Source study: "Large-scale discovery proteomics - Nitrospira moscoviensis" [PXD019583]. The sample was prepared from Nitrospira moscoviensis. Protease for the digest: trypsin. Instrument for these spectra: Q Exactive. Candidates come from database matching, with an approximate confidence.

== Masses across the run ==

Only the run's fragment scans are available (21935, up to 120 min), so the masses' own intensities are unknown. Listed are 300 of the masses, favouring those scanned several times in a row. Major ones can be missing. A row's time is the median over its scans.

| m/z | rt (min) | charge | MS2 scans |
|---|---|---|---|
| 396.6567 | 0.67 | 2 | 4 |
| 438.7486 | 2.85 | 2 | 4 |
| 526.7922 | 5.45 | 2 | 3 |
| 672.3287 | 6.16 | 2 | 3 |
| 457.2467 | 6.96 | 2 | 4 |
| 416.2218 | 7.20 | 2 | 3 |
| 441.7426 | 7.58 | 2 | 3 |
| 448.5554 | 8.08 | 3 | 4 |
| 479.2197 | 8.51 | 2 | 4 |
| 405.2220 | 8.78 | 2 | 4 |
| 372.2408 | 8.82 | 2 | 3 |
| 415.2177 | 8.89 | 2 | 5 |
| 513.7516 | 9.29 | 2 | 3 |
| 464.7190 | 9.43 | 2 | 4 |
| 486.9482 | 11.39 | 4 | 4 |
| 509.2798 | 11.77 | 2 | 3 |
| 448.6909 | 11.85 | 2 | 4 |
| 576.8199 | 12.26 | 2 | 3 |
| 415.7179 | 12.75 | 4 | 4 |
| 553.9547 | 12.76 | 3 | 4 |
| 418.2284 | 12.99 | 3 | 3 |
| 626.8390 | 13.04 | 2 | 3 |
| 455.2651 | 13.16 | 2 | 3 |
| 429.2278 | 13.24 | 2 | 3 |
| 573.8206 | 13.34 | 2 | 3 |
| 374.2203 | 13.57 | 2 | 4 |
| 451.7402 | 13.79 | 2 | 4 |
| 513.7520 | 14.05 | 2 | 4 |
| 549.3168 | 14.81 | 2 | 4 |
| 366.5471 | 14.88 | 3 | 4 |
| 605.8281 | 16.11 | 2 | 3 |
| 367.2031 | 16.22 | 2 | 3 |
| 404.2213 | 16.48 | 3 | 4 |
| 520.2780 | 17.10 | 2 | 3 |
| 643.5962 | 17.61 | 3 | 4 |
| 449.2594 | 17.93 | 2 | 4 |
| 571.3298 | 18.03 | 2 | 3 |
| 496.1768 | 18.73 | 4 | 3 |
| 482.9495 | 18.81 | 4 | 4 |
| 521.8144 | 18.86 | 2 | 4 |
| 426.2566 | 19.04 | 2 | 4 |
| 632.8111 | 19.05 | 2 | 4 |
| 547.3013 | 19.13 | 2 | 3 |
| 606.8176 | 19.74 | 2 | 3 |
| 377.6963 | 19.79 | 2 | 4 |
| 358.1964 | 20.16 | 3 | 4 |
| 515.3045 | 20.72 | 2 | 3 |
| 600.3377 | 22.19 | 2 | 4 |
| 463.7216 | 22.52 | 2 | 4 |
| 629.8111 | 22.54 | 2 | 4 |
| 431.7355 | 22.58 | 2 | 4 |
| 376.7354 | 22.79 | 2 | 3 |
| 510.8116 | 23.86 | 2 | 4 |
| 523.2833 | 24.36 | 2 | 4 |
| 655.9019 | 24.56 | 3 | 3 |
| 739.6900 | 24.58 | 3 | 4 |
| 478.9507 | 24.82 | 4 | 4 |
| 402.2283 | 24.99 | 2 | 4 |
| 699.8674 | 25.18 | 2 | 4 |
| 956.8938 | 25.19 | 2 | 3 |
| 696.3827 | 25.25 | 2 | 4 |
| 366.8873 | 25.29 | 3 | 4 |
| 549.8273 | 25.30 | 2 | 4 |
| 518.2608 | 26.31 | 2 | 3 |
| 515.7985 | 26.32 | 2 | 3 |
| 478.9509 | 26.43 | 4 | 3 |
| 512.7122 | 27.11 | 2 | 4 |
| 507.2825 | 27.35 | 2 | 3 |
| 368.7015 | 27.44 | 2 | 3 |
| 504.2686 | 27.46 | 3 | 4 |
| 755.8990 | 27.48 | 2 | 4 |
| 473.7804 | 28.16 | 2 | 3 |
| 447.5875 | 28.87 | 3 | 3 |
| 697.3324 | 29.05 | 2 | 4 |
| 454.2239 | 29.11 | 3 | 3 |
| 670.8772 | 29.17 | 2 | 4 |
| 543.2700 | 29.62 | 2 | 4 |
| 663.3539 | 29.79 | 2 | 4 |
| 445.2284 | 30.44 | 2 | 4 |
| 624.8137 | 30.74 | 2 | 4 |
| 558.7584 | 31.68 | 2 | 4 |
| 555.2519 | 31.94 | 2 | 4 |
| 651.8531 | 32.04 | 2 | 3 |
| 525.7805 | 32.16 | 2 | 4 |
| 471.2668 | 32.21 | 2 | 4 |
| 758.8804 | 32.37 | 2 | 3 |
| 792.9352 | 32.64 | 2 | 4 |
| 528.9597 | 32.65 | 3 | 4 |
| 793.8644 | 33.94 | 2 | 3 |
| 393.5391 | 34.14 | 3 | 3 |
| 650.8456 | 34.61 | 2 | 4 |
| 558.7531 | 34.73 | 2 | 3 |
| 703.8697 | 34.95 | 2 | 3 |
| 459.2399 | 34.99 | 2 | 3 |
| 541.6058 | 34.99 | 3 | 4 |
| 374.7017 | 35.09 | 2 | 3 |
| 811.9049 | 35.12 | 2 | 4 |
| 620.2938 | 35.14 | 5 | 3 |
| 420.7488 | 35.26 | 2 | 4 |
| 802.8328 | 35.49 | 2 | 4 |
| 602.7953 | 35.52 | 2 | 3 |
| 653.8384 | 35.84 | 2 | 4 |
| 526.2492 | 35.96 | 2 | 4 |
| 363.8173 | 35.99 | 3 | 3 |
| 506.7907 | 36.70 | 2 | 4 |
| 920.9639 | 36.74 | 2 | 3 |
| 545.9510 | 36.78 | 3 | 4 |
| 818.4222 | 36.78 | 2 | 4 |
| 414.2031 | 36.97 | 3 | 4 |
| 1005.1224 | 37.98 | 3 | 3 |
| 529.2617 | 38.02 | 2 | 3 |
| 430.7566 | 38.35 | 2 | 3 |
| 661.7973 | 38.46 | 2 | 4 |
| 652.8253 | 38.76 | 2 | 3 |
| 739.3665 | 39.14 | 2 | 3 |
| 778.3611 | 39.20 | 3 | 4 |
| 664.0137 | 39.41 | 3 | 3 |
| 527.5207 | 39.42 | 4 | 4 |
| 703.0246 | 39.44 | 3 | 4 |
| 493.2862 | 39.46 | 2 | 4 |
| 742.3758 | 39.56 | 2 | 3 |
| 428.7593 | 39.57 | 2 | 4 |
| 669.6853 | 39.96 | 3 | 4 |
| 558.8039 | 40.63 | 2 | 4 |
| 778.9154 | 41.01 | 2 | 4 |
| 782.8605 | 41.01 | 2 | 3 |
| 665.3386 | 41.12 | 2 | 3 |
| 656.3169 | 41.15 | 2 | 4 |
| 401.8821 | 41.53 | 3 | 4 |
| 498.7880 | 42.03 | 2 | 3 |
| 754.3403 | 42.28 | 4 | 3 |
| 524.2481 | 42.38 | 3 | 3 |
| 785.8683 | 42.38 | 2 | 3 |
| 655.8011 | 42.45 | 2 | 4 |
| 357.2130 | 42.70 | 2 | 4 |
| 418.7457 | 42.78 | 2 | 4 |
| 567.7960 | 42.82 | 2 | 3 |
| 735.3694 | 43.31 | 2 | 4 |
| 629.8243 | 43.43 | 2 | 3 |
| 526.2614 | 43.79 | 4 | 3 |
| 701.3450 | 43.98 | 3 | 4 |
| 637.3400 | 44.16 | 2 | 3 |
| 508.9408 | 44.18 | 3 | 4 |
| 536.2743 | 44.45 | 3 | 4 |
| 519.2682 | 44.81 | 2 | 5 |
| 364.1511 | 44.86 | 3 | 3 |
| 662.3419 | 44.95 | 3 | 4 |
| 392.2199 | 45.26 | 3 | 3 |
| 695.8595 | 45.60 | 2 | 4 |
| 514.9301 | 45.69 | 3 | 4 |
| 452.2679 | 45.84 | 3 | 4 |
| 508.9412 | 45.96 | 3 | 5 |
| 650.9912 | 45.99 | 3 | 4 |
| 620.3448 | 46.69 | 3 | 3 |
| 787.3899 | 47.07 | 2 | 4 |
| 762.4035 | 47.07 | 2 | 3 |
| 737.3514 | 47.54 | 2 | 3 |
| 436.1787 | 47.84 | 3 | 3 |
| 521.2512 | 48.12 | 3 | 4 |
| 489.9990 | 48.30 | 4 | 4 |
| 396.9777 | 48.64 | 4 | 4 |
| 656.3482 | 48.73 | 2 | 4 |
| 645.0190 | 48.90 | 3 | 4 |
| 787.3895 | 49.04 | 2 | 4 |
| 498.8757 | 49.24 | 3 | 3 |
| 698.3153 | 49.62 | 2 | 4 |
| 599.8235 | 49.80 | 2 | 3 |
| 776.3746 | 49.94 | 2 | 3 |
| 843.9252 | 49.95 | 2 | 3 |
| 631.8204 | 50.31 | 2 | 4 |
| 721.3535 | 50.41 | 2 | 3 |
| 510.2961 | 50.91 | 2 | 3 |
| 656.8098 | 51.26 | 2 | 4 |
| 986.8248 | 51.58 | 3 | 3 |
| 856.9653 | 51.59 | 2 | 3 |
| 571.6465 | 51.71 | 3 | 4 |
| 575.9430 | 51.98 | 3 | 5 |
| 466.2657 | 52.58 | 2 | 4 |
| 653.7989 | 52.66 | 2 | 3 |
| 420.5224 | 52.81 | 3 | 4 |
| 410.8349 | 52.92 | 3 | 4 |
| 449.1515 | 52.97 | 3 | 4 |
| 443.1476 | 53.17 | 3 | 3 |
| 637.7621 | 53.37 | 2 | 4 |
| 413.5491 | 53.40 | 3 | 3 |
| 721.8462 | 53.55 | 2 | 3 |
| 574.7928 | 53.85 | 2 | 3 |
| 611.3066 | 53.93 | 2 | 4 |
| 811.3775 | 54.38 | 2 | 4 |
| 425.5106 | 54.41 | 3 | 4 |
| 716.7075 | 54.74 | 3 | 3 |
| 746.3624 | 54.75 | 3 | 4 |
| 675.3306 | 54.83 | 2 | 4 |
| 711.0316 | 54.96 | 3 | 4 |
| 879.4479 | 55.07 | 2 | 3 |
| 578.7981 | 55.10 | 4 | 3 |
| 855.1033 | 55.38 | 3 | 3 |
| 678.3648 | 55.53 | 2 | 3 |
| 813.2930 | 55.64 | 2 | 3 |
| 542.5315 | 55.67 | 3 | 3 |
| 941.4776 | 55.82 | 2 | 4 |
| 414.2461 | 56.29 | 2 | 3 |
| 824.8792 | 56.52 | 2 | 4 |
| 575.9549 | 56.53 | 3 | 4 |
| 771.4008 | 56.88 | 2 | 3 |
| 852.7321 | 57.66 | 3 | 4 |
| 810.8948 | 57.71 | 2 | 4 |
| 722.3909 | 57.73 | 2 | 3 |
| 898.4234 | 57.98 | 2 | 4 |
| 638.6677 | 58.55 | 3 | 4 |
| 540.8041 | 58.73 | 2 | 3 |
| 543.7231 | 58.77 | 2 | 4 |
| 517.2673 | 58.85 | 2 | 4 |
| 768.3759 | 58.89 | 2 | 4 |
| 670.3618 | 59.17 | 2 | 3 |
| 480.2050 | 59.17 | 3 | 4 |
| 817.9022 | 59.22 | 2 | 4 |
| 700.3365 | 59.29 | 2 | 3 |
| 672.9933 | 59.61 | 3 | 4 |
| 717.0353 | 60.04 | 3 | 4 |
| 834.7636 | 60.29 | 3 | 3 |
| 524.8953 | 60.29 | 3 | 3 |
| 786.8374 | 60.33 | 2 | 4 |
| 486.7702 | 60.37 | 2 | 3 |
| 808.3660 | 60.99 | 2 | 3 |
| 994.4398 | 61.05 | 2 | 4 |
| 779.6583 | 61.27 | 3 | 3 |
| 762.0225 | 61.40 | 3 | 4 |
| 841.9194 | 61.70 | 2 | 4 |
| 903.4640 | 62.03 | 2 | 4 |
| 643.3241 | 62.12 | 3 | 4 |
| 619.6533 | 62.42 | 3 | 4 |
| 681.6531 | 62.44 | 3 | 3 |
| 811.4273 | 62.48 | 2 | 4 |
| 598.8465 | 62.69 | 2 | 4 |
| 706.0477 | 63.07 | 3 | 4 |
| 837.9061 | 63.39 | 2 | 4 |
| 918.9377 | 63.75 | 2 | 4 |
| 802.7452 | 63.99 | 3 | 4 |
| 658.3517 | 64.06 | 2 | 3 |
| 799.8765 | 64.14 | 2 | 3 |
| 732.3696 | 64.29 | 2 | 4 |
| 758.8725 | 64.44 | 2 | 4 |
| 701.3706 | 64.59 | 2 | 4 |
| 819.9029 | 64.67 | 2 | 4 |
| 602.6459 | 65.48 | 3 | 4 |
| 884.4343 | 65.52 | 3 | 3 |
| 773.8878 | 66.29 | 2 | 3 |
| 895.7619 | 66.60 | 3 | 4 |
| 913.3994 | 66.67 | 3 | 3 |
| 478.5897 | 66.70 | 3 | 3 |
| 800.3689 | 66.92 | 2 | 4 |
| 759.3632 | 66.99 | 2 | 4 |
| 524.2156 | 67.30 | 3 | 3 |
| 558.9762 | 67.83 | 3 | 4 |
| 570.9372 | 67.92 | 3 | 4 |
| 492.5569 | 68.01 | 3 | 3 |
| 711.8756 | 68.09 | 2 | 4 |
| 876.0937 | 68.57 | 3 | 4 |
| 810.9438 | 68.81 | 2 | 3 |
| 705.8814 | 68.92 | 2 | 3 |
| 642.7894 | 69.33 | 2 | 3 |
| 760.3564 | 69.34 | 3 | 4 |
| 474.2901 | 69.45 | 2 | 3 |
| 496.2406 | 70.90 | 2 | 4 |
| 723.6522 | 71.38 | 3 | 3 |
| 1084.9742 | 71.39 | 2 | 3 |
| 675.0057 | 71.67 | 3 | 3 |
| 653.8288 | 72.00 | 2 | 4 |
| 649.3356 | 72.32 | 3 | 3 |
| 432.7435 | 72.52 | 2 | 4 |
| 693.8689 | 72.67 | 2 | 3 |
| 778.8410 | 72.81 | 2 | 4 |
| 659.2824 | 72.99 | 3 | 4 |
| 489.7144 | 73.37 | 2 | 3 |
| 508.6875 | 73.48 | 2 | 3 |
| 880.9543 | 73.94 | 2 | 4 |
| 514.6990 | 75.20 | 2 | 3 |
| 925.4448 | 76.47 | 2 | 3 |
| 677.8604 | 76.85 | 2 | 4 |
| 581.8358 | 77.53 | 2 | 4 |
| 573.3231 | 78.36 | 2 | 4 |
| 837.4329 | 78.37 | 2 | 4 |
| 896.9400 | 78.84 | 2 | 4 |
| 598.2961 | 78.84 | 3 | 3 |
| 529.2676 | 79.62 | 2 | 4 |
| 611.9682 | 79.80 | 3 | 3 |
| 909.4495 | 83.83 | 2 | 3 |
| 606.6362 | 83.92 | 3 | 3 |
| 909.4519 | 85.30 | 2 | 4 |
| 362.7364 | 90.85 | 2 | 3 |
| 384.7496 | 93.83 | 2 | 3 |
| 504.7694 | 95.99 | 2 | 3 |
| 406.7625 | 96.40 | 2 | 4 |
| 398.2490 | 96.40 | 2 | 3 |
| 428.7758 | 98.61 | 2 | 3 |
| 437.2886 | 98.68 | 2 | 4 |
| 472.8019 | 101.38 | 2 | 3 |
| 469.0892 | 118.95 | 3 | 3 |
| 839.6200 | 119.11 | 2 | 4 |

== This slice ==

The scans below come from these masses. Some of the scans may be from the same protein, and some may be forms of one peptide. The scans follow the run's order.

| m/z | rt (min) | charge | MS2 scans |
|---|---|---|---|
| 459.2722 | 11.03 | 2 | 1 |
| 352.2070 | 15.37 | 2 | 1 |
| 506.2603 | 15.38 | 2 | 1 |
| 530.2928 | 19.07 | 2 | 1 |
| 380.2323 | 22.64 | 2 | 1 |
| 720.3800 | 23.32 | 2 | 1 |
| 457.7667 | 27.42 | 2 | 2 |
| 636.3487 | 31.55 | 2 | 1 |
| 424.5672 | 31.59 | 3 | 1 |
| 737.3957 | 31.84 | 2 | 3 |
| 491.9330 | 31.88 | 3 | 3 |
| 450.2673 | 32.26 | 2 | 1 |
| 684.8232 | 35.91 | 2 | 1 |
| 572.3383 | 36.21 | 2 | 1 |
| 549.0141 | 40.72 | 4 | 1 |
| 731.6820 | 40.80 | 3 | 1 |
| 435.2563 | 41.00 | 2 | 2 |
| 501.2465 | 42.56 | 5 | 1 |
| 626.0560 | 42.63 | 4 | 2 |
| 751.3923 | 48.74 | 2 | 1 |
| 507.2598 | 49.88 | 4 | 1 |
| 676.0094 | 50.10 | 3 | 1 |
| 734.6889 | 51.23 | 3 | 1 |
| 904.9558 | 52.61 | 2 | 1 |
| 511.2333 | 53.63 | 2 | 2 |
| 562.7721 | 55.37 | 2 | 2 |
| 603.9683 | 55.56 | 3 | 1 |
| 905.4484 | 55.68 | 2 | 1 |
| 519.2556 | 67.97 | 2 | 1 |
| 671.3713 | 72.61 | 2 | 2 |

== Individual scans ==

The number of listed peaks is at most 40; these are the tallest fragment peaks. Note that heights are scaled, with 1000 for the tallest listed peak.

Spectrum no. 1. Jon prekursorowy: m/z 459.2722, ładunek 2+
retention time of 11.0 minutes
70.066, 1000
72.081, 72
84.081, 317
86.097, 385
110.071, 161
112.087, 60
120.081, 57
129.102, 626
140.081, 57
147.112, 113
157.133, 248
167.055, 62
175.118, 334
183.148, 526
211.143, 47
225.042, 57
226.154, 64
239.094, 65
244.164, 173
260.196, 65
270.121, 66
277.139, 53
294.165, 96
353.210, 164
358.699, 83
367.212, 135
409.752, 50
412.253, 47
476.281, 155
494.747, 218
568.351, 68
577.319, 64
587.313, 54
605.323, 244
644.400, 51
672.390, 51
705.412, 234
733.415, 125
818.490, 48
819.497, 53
Peptide candidates: {"ALKETLSR": "99%"}
Protein: Novel STAND NTPase 5 domain-containing protein (NITMOv2_0746, A0A0K2G995)
Peaks accounted for: imm(K-17) at 84.08, imm(L/I) at 86.10, imm(R-17) at 112.09, a2 at 157.13, y1 at 175.12, y6-17(2+) at 358.70, y6(2+) at 367.21, y4 at 476.28, y5-18 at 587.31, y5 at 605.32, y6 at 733.42

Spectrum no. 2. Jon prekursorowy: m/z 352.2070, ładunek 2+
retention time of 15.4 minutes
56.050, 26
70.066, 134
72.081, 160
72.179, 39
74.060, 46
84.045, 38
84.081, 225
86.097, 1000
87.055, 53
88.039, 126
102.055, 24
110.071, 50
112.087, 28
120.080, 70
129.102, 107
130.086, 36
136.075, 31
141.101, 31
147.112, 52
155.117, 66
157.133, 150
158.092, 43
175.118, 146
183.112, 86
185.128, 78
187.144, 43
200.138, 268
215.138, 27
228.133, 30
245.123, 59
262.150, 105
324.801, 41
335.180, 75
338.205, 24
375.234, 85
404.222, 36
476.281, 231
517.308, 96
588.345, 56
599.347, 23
Peptide candidates: not identified

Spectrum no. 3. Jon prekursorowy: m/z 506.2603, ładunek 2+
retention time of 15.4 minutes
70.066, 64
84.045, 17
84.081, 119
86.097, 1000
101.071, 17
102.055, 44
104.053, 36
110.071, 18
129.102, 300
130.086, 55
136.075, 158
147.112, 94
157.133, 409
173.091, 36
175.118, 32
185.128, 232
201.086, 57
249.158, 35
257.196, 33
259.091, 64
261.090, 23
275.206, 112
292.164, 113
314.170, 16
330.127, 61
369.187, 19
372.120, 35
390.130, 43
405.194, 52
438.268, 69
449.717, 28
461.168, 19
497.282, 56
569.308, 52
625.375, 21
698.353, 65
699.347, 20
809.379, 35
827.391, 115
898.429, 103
Peptide candidates: {"LAEEMYKK": "99%"}
Protein: Chaperone protein DnaK (dnaK, A0A0K2GDF1)
Peaks accounted for: imm(E-18) at 84.05, imm(K-17) at 84.08, imm(L/I) at 86.10, imm(E) at 102.06, imm(M) at 104.05, y1-18 at 129.10, y1-17 at 130.09, imm(Y) at 136.08, y1 at 147.11, a2 at 157.13, internal-AE-28 at 173.09, b2 at 185.13, internal-AE at 201.09, y2-18 at 257.20, internal-EE at 259.09, internal-EM at 261.09, y2 at 275.21, internal-YK at 292.16, b3 at 314.17, internal-AEE at 330.13, internal-EEM-18 at 372.12, internal-EEM at 390.13, y6-18(2+) at 405.19, y3 at 438.27, y7(2+) at 449.72, internal-AEEM at 461.17, y4 at 569.31, y5 at 698.35, y6-18 at 809.38, y6 at 827.39, y7 at 898.43

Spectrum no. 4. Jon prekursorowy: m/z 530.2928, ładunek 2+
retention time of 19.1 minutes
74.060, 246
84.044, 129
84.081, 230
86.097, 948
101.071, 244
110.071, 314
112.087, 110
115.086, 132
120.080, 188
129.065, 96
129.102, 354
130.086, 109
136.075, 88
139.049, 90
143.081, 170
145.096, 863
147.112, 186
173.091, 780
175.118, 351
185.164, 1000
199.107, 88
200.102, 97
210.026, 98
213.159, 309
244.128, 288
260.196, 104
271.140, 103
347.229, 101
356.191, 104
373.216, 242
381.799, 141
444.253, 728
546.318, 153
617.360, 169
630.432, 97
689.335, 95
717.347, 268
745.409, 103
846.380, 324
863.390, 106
Peptide candidates: {"TAAAQAAQSLK": "99%"}
Protein: Lipoprotein (NITMOv2_3711, A0A0K2GGL1)
Peaks accounted for: a1 at 74.06, imm(Q-17) at 84.04, imm(K-17) at 84.08, imm(L/I) at 86.10, imm(Q) at 101.07, internal-AA-28 at 115.09, y1-18 at 129.10, y1-17 at 130.09, internal-AA at 143.08, a2 at 145.10, y1 at 147.11, b2 at 173.09, internal-AQ at 200.10, b3 at 244.13, y2 at 260.20, internal-AAQ at 271.14, y3 at 347.23, y7(2+) at 373.22, y9(2+) at 444.25, y5 at 546.32, y6 at 617.36, y7 at 745.41

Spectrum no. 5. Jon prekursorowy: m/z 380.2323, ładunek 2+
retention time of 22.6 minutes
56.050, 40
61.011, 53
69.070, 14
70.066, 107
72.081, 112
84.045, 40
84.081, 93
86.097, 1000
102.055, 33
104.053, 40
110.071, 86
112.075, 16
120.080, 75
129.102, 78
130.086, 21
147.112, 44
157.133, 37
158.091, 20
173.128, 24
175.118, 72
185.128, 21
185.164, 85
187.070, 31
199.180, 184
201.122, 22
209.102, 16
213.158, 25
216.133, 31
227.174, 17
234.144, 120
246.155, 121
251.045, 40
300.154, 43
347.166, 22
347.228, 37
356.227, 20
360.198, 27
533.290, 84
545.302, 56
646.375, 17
Peptide candidates: {"LIGEISK": "98%"}
Protein: Lipoprotein (NITMOv2_3711, A0A0K2GGL1)
Peaks accounted for: imm(E-18) at 84.05, imm(K-17) at 84.08, imm(L/I) at 86.10, imm(E) at 102.06, y1-18 at 129.10, y1-17 at 130.09, y1 at 147.11, internal-IS-28 at 173.13, internal-GE at 187.07, a2 at 199.18, internal-IS at 201.12, y2-18 at 216.13, b2 at 227.17, y2 at 234.14, internal-IGE at 300.15, y3 at 347.23, y5 at 533.29, y6 at 646.38

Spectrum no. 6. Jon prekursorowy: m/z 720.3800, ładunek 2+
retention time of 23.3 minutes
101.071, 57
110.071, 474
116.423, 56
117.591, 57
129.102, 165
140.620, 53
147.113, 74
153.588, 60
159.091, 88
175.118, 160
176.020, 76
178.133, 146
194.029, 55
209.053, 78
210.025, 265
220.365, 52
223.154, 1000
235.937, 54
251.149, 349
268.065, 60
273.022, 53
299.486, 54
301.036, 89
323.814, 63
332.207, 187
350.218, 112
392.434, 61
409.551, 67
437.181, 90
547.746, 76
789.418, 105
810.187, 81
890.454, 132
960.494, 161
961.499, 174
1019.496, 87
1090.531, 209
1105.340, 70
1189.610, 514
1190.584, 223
Peptide candidates: {"HIVAETTGGSIQAR": "90%"}
Protein: Novel STAND NTPase 5 domain-containing protein (NITMOv2_0746, A0A0K2G995)
Peaks accounted for: imm(Q) at 101.07, imm(H) at 110.07, y1 at 175.12, a2 at 223.15, b2 at 251.15, b3-18 at 332.21, b3 at 350.22, y8 at 789.42, y9 at 890.45, y10 at 1019.50, y11 at 1090.53, y12 at 1189.61

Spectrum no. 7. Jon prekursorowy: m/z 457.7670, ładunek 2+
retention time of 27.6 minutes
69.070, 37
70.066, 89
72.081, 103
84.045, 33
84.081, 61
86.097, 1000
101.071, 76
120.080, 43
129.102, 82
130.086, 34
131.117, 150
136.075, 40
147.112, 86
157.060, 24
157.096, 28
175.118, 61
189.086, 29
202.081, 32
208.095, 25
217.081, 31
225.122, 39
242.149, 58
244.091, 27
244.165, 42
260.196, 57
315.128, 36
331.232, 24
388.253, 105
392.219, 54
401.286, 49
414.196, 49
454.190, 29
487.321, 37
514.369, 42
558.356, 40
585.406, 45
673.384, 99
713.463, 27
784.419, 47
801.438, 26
Peptide candidates: {"IQDAVGALK": "99%"}
Protein: Chaperone protein DnaK (dnaK, A0A0K2GDF1)
Peaks accounted for: imm(V) at 72.08, imm(Q-17) at 84.05, imm(K-17) at 84.08, imm(L/I) at 86.10, imm(Q) at 101.07, y1-18 at 129.10, y1-17 at 130.09, y1 at 147.11, internal-VG at 157.10, b2-17 at 225.12, b2 at 242.15, internal-QD at 244.09, y5(2+) at 244.17, y2 at 260.20, internal-QDA at 315.13, y3 at 331.23, y4 at 388.25, y8-18(2+) at 392.22, internal-QDAV at 414.20, y5 at 487.32, y6 at 558.36, y7 at 673.38, y8-17 at 784.42, y8 at 801.44

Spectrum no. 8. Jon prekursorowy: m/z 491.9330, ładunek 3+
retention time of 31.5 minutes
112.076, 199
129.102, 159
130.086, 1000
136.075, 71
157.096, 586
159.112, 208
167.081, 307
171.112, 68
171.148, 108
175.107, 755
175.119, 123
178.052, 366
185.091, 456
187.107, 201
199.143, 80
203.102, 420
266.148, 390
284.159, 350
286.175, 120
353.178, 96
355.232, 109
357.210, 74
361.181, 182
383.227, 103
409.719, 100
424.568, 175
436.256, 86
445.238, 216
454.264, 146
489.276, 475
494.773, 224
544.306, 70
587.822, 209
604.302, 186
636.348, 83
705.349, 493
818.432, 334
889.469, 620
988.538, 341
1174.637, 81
Peptide candidates: {"TTPSVVAITDKGER": "99%"}
Protein: Chaperone protein DnaK (dnaK, A0A0K2GDF1)
Peaks accounted for: internal-SV-28 at 159.11, internal-VA at 171.11, internal-VV-28 at 171.15, a2 at 175.11, y1 at 175.12, b2-18 at 185.09, internal-SV at 187.11, internal-VV at 199.14, b2 at 203.10, internal-PSV-18 at 266.15, internal-PSV at 284.16, internal-SVV at 286.18, y6(2+) at 353.18, internal-SVVA at 357.21, y3 at 361.18, internal-PSVV at 383.23, y7(2+) at 409.72, y12(3+) at 424.57, y8(2+) at 445.24, internal-PSVVA at 454.26, y4 at 489.28, y9(2+) at 494.77, y10(2+) at 544.31, y11(2+) at 587.82, y5 at 604.30, y12(2+) at 636.35, y6 at 705.35, y7 at 818.43, y8 at 889.47, y9 at 988.54, y11 at 1174.64

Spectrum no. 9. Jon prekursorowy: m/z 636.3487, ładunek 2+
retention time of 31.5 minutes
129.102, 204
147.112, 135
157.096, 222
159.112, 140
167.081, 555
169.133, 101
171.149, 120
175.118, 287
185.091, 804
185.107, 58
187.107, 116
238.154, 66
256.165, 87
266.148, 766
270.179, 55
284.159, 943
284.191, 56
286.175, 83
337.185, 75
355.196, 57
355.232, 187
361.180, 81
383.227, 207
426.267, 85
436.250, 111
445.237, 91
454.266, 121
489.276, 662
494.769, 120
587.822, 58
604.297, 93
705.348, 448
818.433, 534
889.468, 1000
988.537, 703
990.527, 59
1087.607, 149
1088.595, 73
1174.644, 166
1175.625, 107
Relative to scan 8, the neutral mass is about 202.09 Da lighter. Recurring here: that scan's y6, y7, y8, y8(2+), y9, y9(2+), y11 and y11(2+).
Peptide candidates: {"PSVVAITDKGER": "99%"}
Protein: Chaperone protein DnaK (dnaK, A0A0K2GDF1)
Peaks accounted for: a2 at 157.10, internal-SV-28 at 159.11, b2-18 at 167.08, y1 at 175.12, b2 at 185.09, internal-SV at 187.11, a3 at 256.17, b3-18 at 266.15, internal-VVA at 270.18, b3 at 284.16, internal-SVV at 286.18, a4 at 355.23, y3 at 361.18, b4 at 383.23, a5 at 426.27, b5-18 at 436.25, y8(2+) at 445.24, b5 at 454.27, y4 at 489.28, y9(2+) at 494.77, y11(2+) at 587.82, y5 at 604.30, y6 at 705.35, y7 at 818.43, y8 at 889.47, y9 at 988.54, y10 at 1087.61, y11 at 1174.64

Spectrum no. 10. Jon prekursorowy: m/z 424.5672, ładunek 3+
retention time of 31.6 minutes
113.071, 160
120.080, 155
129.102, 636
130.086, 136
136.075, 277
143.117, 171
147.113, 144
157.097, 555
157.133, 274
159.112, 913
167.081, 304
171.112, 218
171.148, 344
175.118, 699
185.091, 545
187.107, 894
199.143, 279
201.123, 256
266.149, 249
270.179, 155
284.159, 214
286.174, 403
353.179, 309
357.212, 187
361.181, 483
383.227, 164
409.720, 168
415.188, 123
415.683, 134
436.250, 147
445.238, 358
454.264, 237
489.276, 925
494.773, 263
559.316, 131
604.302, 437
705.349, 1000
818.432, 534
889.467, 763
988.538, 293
The same neutral mass as scan 9, at another charge and at about the same time. The peaks in common include scan 9's y4, y5, y6, y7, y8, y8(2+), y9 and y9(2+).
Peptide candidates: {"PSVVAITDKGER": "99%"}
Protein: Chaperone protein DnaK (dnaK, A0A0K2GDF1)
Peaks accounted for: internal-VA-28 at 143.12, a2 at 157.10, internal-SV-28 at 159.11, b2-18 at 167.08, internal-VA at 171.11, internal-VV-28 at 171.15, y1 at 175.12, b2 at 185.09, internal-SV at 187.11, internal-VV at 199.14, b3-18 at 266.15, internal-VVA at 270.18, b3 at 284.16, internal-SVV at 286.17, y6(2+) at 353.18, internal-SVVA at 357.21, y3 at 361.18, b4 at 383.23, y7(2+) at 409.72, b5-18 at 436.25, y8(2+) at 445.24, b5 at 454.26, y4 at 489.28, y9(2+) at 494.77, y5 at 604.30, y6 at 705.35, y7 at 818.43, y8 at 889.47, y9 at 988.54

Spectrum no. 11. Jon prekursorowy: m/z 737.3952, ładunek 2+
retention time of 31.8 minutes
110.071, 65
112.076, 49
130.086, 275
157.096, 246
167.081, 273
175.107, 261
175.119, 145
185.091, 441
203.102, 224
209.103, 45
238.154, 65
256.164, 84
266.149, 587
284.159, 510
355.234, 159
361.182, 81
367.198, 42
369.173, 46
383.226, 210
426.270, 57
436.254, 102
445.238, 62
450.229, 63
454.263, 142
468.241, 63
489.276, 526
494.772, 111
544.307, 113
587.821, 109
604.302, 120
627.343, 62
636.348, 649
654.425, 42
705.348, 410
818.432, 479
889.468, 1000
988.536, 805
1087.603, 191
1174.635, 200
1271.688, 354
The same neutral mass as scan 8, at another charge and at about the same time. Recurring here: that scan's y8, y8(2+), y9, y9(2+), y10(2+), y11, y11(2+) and y12(2+).
Peptide candidates: {"TTPSVVAITDKGER": "99%"}
Protein: Chaperone protein DnaK (dnaK, A0A0K2GDF1)
Peaks accounted for: a2 at 175.11, y1 at 175.12, b2-18 at 185.09, b2 at 203.10, internal-PSV-18 at 266.15, internal-PSV at 284.16, y3 at 361.18, b4-18 at 369.17, internal-PSVV at 383.23, y8(2+) at 445.24, internal-PSVVA at 454.26, b5-18 at 468.24, y4 at 489.28, y9(2+) at 494.77, y10(2+) at 544.31, y11(2+) at 587.82, y5 at 604.30, y12-18(2+) at 627.34, y12(2+) at 636.35, y6 at 705.35, y7 at 818.43, y8 at 889.47, y9 at 988.54, y10 at 1087.60, y11 at 1174.64, y12 at 1271.69

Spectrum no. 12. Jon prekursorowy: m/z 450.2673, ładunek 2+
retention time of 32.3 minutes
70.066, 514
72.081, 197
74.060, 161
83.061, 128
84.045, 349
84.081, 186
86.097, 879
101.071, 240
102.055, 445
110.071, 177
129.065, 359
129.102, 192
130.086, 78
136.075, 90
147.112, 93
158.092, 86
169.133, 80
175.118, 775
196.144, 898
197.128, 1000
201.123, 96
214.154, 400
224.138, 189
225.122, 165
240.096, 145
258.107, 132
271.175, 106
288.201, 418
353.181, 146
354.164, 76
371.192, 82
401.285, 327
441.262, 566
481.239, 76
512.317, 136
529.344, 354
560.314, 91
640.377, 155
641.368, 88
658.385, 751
Peptide candidates: {"QIEQILR": "99%"}
Protein: Sulfurtransferase (NITMOv2_3597, A0A0K2GGM9)
Peaks accounted for: imm(E-18) at 84.05, imm(L/I) at 86.10, a1 at 101.07, imm(E) at 102.06, y1-17 at 158.09, y1 at 175.12, a2 at 214.15, b2-18 at 224.14, b2-17 at 225.12, internal-EQ-18 at 240.10, internal-EQ at 258.11, y2-17 at 271.18, y2 at 288.20, b3-18 at 353.18, b3-17 at 354.16, b3 at 371.19, y3 at 401.29, precursor-18(2+) at 441.26, b4-18 at 481.24, y4-17 at 512.32, y4 at 529.34, y5-18 at 640.38, y5 at 658.39

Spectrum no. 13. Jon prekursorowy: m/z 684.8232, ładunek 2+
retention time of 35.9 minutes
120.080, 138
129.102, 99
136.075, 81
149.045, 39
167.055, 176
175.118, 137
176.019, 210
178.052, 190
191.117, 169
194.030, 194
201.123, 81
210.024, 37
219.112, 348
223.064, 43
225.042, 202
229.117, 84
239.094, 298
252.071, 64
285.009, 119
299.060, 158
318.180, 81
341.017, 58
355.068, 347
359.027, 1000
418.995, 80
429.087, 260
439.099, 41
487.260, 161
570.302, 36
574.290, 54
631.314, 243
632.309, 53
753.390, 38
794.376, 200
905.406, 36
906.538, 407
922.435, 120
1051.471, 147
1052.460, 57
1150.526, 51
Peptide candidates: {"AFVEQYGSPQSR": "90%"}
Protein: Methyltransferase type 11 domain-containing protein (NITMOv2_2450, A0A0K2GD39)
Peaks accounted for: imm(F) at 120.08, imm(Y) at 136.08, y1 at 175.12, a2 at 191.12, b2 at 219.11, b3 at 318.18, y4 at 487.26, y5 at 574.29, y6 at 631.31, y7 at 794.38, y8-17 at 905.41, y8 at 922.44, y9 at 1051.47

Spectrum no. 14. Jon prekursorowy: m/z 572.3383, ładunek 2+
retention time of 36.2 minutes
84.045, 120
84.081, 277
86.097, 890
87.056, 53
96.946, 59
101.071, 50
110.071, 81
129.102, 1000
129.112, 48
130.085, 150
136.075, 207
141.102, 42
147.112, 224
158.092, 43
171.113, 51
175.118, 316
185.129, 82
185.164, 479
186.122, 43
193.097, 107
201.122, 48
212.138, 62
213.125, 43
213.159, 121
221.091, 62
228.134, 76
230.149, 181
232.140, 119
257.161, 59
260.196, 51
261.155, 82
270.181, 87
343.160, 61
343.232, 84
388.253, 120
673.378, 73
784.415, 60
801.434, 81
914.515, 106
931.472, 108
Relative to scan 7, this peptide measures about 229.14 Da heavier. The peaks in common include scan 7's y1, y2, y4, y7 and y8.
Peptide candidates: {"TKIQDAVGALK": "99%"}
Protein: Chaperone protein DnaK (dnaK, A0A0K2GDF1)
Peaks accounted for: imm(Q-17) at 84.05, imm(K-17) at 84.08, imm(L/I) at 86.10, imm(Q) at 101.07, y1-18 at 129.10, y1-17 at 130.09, y1 at 147.11, b2-18 at 212.14, b2-17 at 213.13, internal-AVG at 228.13, b2 at 230.15, y2 at 260.20, internal-DAVG at 343.16, b3 at 343.23, y4 at 388.25, y7 at 673.38, y8-17 at 784.42, y8 at 801.43, y9 at 914.52

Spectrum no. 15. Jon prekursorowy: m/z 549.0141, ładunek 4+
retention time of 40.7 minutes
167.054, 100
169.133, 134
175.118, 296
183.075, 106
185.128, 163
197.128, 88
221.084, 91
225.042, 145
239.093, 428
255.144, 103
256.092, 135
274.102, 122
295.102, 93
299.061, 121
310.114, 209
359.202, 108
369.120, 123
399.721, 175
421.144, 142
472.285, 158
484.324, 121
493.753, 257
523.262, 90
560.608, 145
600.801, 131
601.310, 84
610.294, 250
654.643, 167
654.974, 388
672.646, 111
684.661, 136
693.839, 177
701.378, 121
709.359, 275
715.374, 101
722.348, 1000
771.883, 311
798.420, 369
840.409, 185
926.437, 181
Peptide candidates: {"AAAQGDHVGWVDRDNELSPR": "99%"}
Protein: Novel STAND NTPase 5 domain-containing protein (NITMOv2_0746, A0A0K2G995)
Peaks accounted for: y1 at 175.12, y2-17 at 255.14, internal-GDH at 310.11, y3 at 359.20, y4 at 472.29, y8(2+) at 493.75, y14(3+) at 560.61, y10(2+) at 600.80, y11(2+) at 693.84, y6 at 715.37, y12(2+) at 722.35, y13(2+) at 771.88, y14(2+) at 840.41, y16(2+) at 926.44
Likely also present: ADSIVSSFNR (2+), giving b3 at 274.10, y4 at 523.26, y5 at 610.29, y6 at 709.36

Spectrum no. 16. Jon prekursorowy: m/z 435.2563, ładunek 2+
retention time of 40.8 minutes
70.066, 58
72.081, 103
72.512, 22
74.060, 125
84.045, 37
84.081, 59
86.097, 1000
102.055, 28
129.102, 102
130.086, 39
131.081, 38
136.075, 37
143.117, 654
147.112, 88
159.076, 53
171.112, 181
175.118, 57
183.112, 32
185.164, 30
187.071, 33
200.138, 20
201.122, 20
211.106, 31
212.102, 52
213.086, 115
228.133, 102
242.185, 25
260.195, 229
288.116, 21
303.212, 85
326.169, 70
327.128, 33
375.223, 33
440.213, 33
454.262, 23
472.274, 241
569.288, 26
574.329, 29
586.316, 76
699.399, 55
Peptide candidates: {"GLLNPDLK": "99%"}
Protein: Sulfurtransferase (NITMOv2_3597, A0A0K2GGM9)
Peaks accounted for: imm(P) at 70.07, imm(K-17) at 84.08, imm(L/I) at 86.10, y1-18 at 129.10, y1-17 at 130.09, a2 at 143.12, y1 at 147.11, b2 at 171.11, internal-LN-28 at 200.14, internal-NP at 212.10, internal-PD at 213.09, internal-LN at 228.13, y2-18 at 242.19, y2 at 260.20, internal-PDL at 326.17, internal-NPD at 327.13, y3 at 375.22, internal-LNPD at 440.21, y4-18 at 454.26, y4 at 472.27, y5-17 at 569.29, y5 at 586.32, y6 at 699.40

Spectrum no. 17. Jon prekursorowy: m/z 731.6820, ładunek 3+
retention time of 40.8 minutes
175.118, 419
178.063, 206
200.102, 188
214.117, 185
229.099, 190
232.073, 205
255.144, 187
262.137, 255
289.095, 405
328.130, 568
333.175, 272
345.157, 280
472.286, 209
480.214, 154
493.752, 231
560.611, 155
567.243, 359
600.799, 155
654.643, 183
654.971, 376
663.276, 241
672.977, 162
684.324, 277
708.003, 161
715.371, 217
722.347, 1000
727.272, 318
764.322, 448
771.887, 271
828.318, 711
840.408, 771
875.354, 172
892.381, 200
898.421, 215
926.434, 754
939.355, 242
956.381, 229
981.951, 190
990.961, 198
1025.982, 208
Same neutral mass as scan 15, at another charge and at about the same time. Recurring here: that scan's y4, y6, y8(2+), y10(2+), y12(2+), y13(2+), y14(2+) and y16(2+).
Peptide candidates: {"AAAQGDHVGWVDRDNELSPR": "99%"}
Protein: Novel STAND NTPase 5 domain-containing protein (NITMOv2_0746, A0A0K2G995)
Peaks accounted for: y1 at 175.12, b3 at 214.12, y2-17 at 255.14, y4 at 472.29, y8(2+) at 493.75, y10(2+) at 600.80, y18(3+) at 684.32, y19(3+) at 708.00, y6 at 715.37, y12(2+) at 722.35, y13(2+) at 771.89, y14(2+) at 840.41, y16(2+) at 926.43, y17-17(2+) at 981.95, y18(2+) at 1025.98

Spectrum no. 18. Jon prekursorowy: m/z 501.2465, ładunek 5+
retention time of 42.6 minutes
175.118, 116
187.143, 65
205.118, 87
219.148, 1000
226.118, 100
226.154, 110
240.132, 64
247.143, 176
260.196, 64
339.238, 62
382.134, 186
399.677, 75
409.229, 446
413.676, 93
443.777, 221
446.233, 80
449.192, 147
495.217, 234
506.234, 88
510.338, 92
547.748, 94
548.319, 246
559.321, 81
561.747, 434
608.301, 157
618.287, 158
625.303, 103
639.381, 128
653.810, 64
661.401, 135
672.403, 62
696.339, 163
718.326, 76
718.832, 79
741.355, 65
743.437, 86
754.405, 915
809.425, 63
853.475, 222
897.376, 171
Peptide candidates: {"SGRDESGHAPQLAEVGTLATDPHR as its M+1 isotope": "99%"}
Protein: Novel STAND NTPase 5 domain-containing protein (NITMOv2_0746, A0A0K2G995)
Peaks accounted for: y1 at 175.12, y3(2+) at 205.12, internal-PQ at 226.12, y3 at 409.23, b8(2+) at 413.68, b9(2+) at 449.19, b11(2+) at 561.75, b12(2+) at 618.29, y5 at 625.30, b13(2+) at 653.81, y6 at 696.34, b14(2+) at 718.33, b14(2+) M+1 at 718.83, y7 at 809.43, b9 at 897.38

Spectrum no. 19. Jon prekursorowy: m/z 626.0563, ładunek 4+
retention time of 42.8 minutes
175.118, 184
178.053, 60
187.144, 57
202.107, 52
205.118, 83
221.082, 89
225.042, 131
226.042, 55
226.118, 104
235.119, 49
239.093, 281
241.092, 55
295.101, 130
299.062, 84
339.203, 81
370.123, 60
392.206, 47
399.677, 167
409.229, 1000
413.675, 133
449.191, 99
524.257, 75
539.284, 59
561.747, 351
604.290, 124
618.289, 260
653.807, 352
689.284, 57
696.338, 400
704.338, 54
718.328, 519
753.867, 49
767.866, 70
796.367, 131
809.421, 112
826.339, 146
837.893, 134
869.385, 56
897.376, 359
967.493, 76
Peptide candidates: {"SGRDESGHAPQLAEVGTLATDPHR": "99%"}
Protein: Novel STAND NTPase 5 domain-containing protein (NITMOv2_0746, A0A0K2G995)
Peaks accounted for: y1 at 175.12, y3(2+) at 205.12, internal-PQ at 226.12, internal-PH at 235.12, internal-PQL at 339.20, y3-17 at 392.21, y3 at 409.23, b8(2+) at 413.68, b9(2+) at 449.19, y4 at 524.26, internal-PQLAE at 539.28, b11(2+) at 561.75, b12(2+) at 618.29, b13(2+) at 653.81, b7 at 689.28, y6 at 696.34, b14(2+) at 718.33, b15(2+) at 767.87, b16(2+) at 796.37, y7 at 809.42, b8 at 826.34, b17-18(2+) at 837.89, a9 at 869.39, b9 at 897.38, y9 at 967.49

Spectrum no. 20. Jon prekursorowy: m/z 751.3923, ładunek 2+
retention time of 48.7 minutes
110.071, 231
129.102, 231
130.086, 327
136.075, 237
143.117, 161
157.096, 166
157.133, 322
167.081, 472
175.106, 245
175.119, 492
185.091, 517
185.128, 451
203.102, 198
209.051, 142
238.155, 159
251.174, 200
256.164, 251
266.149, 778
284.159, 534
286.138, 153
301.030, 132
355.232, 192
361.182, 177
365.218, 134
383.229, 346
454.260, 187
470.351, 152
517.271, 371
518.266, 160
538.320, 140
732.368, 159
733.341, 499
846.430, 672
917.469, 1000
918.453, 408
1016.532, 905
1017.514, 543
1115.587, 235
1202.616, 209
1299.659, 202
Compared with scan 8, this peptide measures about 27.99 Da heavier. Shared peaks include that scan's b2, y1 and y3. Shifted by that mass: that scan's y4 to 517.27, y6 to 733.34, y7 to 846.43, y8 to 917.47, y9 to 1016.53.
Peptide candidates: {"TTPSVVAITDK(fo)GER": "90%"}
Protein: Chaperone protein DnaK (dnaK, A0A0K2GDF1)
Peaks accounted for: internal-AI-28 at 157.13, a2 at 175.11, y1 at 175.12, b2-18 at 185.09, internal-AI at 185.13, b2 at 203.10, internal-PSV-18 at 266.15, internal-PSV at 284.16, internal-TPS at 286.14, y3 at 361.18, internal-PSVV at 383.23, y4 at 517.27, y6 at 733.34, y7 at 846.43, y8 at 917.47, y9 at 1016.53, y10 at 1115.59, y11 at 1202.62

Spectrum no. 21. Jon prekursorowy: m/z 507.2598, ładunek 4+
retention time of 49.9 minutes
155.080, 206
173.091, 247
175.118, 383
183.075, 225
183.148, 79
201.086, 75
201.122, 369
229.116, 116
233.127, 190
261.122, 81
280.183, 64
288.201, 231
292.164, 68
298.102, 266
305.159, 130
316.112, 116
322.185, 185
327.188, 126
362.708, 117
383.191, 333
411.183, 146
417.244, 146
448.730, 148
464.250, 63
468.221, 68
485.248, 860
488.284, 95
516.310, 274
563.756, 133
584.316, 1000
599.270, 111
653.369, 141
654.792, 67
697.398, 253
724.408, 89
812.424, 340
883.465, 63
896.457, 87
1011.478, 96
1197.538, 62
Peptide candidates: {"LPYKVVEADN(deam)GDAHVELR": "99%"}
Protein: Chaperone protein DnaK (dnaK, A0A0K2GDF1)
Peaks accounted for: y1 at 175.12, a2 at 183.15, y2 at 288.20, internal-EAD-18 at 298.10, internal-EAD at 316.11, y5(2+) at 327.19, y6(2+) at 362.71, y3 at 417.24, y8(2+) at 448.73, internal-PYKV at 488.28, y4 at 516.31, y10(2+) at 563.76, y11(2+) at 599.27, y5 at 653.37, y12-18(2+) at 654.79, y6 at 724.41, y8 at 896.46, y9 at 1011.48, y11 at 1197.54

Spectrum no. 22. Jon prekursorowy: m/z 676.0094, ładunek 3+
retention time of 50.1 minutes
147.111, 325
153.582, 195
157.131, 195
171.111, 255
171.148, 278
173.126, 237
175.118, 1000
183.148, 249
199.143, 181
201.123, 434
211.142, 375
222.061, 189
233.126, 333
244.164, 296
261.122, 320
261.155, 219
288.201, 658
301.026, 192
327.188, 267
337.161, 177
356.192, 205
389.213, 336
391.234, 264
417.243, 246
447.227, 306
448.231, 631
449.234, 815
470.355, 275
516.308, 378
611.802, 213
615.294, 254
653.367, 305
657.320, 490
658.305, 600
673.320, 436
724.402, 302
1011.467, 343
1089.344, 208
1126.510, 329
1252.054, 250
The same neutral mass as scan 21, at another charge and at about the same time. Recurring here: scan 21's y1, y2, y3, y4, y5, y5(2+), y6 and y9.
Peptide candidates: {"LPYKVVEADN(deam)GDAHVELR": "90%"}
Protein: Chaperone protein DnaK (dnaK, A0A0K2GDF1)
Peaks accounted for: y1 at 175.12, a2 at 183.15, b2 at 211.14, y2 at 288.20, y5(2+) at 327.19, b3-18 at 356.19, internal-PYK at 389.21, internal-YKV at 391.23, y3 at 417.24, y4 at 516.31, y5 at 653.37, y6 at 724.40, y9 at 1011.47, y10 at 1126.51

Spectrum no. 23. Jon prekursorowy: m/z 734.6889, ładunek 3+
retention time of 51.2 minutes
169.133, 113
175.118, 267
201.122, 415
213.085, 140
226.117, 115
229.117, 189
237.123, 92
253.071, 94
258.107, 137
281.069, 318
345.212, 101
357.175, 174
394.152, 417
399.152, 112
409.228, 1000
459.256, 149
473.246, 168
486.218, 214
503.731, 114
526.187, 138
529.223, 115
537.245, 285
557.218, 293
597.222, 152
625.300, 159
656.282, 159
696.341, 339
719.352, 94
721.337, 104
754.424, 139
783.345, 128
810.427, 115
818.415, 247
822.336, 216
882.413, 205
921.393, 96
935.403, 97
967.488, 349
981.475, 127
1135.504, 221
Peptide candidates: {"DESGHAPQLAEVGTLATDPHR as its M+1 isotope": "99%"}
Protein: Novel STAND NTPase 5 domain-containing protein (NITMOv2_0746, A0A0K2G995)
Peaks accounted for: y1 at 175.12, internal-AEVG at 357.18, y3 at 409.23, b10(2+) at 503.73, b5 at 526.19, b6 at 597.22, y5 at 625.30, y6 at 696.34, b8 at 822.34, y9 at 967.49, b11 at 1135.50

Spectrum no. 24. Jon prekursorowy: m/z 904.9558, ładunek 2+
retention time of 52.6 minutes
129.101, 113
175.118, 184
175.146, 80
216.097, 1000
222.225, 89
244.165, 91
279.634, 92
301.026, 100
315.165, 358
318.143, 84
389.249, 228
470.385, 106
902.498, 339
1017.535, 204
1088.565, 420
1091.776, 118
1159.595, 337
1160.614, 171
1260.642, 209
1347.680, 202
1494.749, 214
Peptide candidates: {"SQVFSTAADNQTAVTIR": "99%"}
Protein: Chaperone protein DnaK (dnaK, A0A0K2GDF1)
Peaks accounted for: y1 at 175.12, b2 at 216.10, b3 at 315.17, y3 at 389.25, y8 at 902.50, y9 at 1017.54, y10 at 1088.57, y11 at 1159.60, y12 at 1260.64, y13 at 1347.68, y14 at 1494.75

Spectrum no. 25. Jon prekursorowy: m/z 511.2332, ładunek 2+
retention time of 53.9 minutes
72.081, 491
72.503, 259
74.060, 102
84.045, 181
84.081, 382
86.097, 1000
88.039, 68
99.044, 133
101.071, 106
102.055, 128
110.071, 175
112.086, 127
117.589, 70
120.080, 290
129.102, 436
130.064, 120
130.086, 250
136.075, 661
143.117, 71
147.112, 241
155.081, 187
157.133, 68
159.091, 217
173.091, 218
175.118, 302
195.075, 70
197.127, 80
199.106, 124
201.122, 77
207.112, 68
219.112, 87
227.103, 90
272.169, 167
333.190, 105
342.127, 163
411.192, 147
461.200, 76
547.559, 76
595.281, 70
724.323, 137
Peptide candidates: {"EAPEDFWK": "99%"}
Protein: Antitoxin FitA-like ribbon-helix-helix domain-containing protein (NITMOv2_2790, A0A0K2GEA6)
Peaks accounted for: imm(E-18) at 84.05, imm(K-17) at 84.08, imm(D) at 88.04, a1 at 102.06, imm(F) at 120.08, y1-18 at 129.10, y1-17 at 130.09, y1 at 147.11, imm(W) at 159.09, a2 at 173.09, y2 at 333.19, internal-PED at 342.13, y6(2+) at 411.19, y4 at 595.28, y5 at 724.32

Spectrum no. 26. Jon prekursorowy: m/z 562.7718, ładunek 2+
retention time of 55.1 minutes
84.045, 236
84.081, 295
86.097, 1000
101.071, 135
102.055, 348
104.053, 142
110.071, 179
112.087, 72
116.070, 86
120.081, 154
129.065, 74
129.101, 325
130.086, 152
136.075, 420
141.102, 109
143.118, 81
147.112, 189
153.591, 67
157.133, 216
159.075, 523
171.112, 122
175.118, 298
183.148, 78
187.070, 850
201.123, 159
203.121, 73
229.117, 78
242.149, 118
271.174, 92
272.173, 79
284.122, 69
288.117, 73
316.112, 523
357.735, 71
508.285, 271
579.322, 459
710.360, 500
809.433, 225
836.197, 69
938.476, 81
Peptide candidates: {"DAEVMAGYLR": "99%"}
Protein: Uncharacterized protein (NITMOv2_0744, A0A0K2G8B8)
Peaks accounted for: imm(E-18) at 84.05, imm(L/I) at 86.10, internal-AG-28 at 101.07, imm(E) at 102.06, imm(M) at 104.05, imm(R-17) at 112.09, internal-AG at 129.07, imm(Y) at 136.08, a2 at 159.08, y1 at 175.12, b2 at 187.07, internal-EV-28 at 201.12, internal-EV at 229.12, y2-17 at 271.17, a3 at 288.12, b3 at 316.11, y4 at 508.29, y5 at 579.32, y6 at 710.36, y7 at 809.43, y8 at 938.48

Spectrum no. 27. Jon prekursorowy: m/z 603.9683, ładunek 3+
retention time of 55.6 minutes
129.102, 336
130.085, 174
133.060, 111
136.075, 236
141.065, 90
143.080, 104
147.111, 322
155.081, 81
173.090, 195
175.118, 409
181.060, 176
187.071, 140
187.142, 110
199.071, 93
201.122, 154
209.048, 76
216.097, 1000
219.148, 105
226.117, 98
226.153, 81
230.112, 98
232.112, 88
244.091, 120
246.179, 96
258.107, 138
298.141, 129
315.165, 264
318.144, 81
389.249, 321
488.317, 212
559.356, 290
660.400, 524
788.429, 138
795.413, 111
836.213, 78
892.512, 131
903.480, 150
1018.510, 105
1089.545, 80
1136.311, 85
Compared with scan 24, the neutral mass is about 0.99 Da heavier. Shared peaks include scan 24's b2, b3, y1 and y3. Moved by the same mass: scan 24's y8 to 903.48, y9 to 1018.51, y10 to 1089.55.
Peptide candidates: {"SQVFSTAADN(deam)QTAVTIR": "85%", "SQVFSTAADNQ(deam)TAVTIR": "10%"}
The fragments leave the site open.
Protein: Chaperone protein DnaK (dnaK, A0A0K2GDF1)
Peaks accounted for (best match): internal-AA at 143.08, internal-TA-18 at 155.08, internal-TA at 173.09, y1 at 175.12, internal-AD at 187.07, b2-17 at 199.07, internal-VT at 201.12, b2 at 216.10, internal-QT at 230.11, internal-N(deam)Q at 244.09, internal-AAD at 258.11, b3-17 at 298.14, b3 at 315.17, y3 at 389.25, y4 at 488.32, y5 at 559.36, y6 at 660.40, y8 at 903.48, y9 at 1018.51, y10 at 1089.55

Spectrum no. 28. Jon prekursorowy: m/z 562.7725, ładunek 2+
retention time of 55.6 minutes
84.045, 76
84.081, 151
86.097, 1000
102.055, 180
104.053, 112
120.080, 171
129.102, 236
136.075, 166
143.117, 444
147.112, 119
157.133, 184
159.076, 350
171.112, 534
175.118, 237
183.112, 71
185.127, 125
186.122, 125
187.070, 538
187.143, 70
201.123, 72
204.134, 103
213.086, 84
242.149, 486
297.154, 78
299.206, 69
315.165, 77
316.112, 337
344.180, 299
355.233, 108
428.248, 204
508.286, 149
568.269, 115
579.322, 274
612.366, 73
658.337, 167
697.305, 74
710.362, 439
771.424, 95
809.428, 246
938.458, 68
The same precursor as scan 26 and at about the same time. Shared peaks include scan 26's b2, b3, y1, y4, y5, y6 and y7.
Peptide candidates: {"DAEVMAGYLR": "99%"}
Protein: Uncharacterized protein (NITMOv2_0744, A0A0K2G8B8)
Peaks accounted for: imm(E-18) at 84.05, imm(L/I) at 86.10, imm(E) at 102.06, imm(M) at 104.05, imm(Y) at 136.08, a2 at 159.08, y1 at 175.12, b2 at 187.07, b3 at 316.11, y4 at 508.29, y5 at 579.32, y6 at 710.36, y7 at 809.43
Likely also present: AVALIGKEPDL (2+), giving b2 at 171.11, b3 at 242.15, y3 at 344.18, b4 at 355.23, y6 at 658.34, y7 at 771.42

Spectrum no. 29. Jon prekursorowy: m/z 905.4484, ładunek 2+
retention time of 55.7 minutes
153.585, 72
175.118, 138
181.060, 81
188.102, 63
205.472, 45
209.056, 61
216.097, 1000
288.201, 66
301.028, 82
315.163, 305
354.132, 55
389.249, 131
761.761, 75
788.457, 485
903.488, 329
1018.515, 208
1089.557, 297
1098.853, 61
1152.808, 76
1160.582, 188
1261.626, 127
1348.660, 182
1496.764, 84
Same neutral mass as scan 27, at another charge and at about the same time. Shared peaks include that scan's b2, b3, y1, y3, y8, y9 and y10.
Peptide candidates: {"SQVFSTAADN(deam)QTAVTIR": "95%"}
Protein: Chaperone protein DnaK (dnaK, A0A0K2GDF1)
Peaks accounted for: y1 at 175.12, a2 at 188.10, b2 at 216.10, y2 at 288.20, b3 at 315.16, y3 at 389.25, y7 at 788.46, y8 at 903.49, y9 at 1018.52, y10 at 1089.56, y11 at 1160.58, y12 at 1261.63, y13 at 1348.66

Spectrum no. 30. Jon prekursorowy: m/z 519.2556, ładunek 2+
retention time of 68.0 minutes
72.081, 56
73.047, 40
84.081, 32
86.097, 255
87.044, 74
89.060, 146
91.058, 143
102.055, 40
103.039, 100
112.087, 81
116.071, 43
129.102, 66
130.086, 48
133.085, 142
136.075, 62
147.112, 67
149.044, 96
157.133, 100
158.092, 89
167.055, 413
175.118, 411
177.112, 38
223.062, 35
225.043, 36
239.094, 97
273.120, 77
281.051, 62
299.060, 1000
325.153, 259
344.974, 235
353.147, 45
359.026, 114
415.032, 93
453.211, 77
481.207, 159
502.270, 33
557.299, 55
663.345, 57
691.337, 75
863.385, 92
Peptide candidates: unidentified

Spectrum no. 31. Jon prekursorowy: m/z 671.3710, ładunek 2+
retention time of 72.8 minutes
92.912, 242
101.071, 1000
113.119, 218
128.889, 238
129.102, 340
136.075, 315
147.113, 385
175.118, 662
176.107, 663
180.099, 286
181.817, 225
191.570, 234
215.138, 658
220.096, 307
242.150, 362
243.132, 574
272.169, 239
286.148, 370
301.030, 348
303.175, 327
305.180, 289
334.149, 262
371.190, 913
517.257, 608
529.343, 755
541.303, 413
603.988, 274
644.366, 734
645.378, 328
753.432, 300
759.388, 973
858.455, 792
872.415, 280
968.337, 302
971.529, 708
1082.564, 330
Peptide candidates: {"LEQLVDDLIQR": "99%"}
Protein: Chaperone protein DnaK (dnaK, A0A0K2GDF1)
Peaks accounted for: imm(Q) at 101.07, y1 at 175.12, a2 at 215.14, internal-QL at 242.15, b2 at 243.13, y2-17 at 286.15, y2 at 303.18, b3 at 371.19, y4 at 529.34, y9-18(2+) at 541.30, y5 at 644.37, y6 at 759.39, y7 at 858.46, y8 at 971.53, y9-17 at 1082.56

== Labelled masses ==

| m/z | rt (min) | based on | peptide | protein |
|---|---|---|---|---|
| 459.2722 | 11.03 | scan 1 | ALKETLSR | Novel STAND NTPase 5 domain-containing protein (A0A0K2G995) |
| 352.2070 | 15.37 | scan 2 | unknown | - |
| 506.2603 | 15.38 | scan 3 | LAEEMYKK | dnaK |
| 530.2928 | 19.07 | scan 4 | TAAAQAAQSLK | Lipoprotein (A0A0K2GGL1) |
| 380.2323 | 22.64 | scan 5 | LIGEISK | Lipoprotein (A0A0K2GGL1) |
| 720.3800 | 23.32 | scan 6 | HIVAETTGGSIQAR | Novel STAND NTPase 5 domain-containing protein (A0A0K2G995) |
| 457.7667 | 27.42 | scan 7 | IQDAVGALK | dnaK |
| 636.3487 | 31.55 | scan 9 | PSVVAITDKGER | dnaK |
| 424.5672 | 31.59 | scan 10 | PSVVAITDKGER | dnaK |
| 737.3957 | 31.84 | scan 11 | TTPSVVAITDKGER | dnaK |
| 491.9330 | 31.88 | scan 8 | TTPSVVAITDKGER | dnaK |
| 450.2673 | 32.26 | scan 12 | QIEQILR | Sulfurtransferase (A0A0K2GGM9) |
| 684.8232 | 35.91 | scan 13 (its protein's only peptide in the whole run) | AFVEQYGSPQSR | Methyltransferase type 11 domain-containing protein (A0A0K2GD39) (rests on one peptide) |
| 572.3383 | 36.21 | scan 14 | TKIQDAVGALK | dnaK |
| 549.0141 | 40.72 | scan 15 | AAAQGDHVGWVDRDNELSPR | Novel STAND NTPase 5 domain-containing protein (A0A0K2G995) |
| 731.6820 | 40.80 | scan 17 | AAAQGDHVGWVDRDNELSPR | Novel STAND NTPase 5 domain-containing protein (A0A0K2G995) |
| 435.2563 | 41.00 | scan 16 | GLLNPDLK | Sulfurtransferase (A0A0K2GGM9) |
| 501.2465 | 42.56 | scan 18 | SGRDESGHAPQLAEVGTLATDPHR as its M+1 isotope | Novel STAND NTPase 5 domain-containing protein (A0A0K2G995) |
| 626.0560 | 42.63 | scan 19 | SGRDESGHAPQLAEVGTLATDPHR | Novel STAND NTPase 5 domain-containing protein (A0A0K2G995) |
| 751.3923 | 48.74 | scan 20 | TTPSVVAITDK(fo)GER | dnaK |
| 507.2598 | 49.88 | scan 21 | LPYKVVEADN(deam)GDAHVELR | dnaK |
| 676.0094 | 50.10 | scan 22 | LPYKVVEADN(deam)GDAHVELR | dnaK |
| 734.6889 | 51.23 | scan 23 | DESGHAPQLAEVGTLATDPHR as its M+1 isotope | Novel STAND NTPase 5 domain-containing protein (A0A0K2G995) |
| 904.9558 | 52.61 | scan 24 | SQVFSTAADNQTAVTIR | dnaK |
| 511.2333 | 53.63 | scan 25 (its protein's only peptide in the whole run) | EAPEDFWK | Antitoxin FitA-like ribbon-helix-helix domain-containing protein (A0A0K2GEA6) (rests on one peptide) |
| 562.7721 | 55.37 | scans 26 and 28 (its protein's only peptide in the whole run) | DAEVMAGYLR | Uncharacterized protein (A0A0K2G8B8) (rests on one peptide) |
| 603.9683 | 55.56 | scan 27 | SQVFSTAADN(deam)QTAVTIR (site uncertain) | dnaK |
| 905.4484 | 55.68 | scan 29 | SQVFSTAADN(deam)QTAVTIR | dnaK |
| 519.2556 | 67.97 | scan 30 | unknown | - |
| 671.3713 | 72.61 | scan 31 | LEQLVDDLIQR | dnaK |

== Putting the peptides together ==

- Scans 1, 6, 15, 17, 18, 19 and 23: 5 peptides of Novel STAND NTPase 5 domain-containing protein (NITMOv2_0746, A0A0K2G995). These scans cover residues 94-101, 299-322, 389-408 and 595-608 of its 836 residues.
- Scans 3, 7, 8, 9, 10, 11, 14, 20, 21, 22, 24, 27, 29 and 31: 8 peptides of Chaperone protein DnaK (dnaK, A0A0K2GDF1). These scans cover residues 35-48, 89-106, 300-310, 418-434, 558-568 and 593-600 of its 639 residues.
- Scans 4 and 5: 2 peptides of Lipoprotein (NITMOv2_3711, A0A0K2GGL1). These scans cover residues 118-128 and 238-244 of its 252 residues.
- Scans 12 and 16: 2 peptides of Sulfurtransferase (NITMOv2_3597, A0A0K2GGM9). These scans cover residues 58-72 of its 292 residues.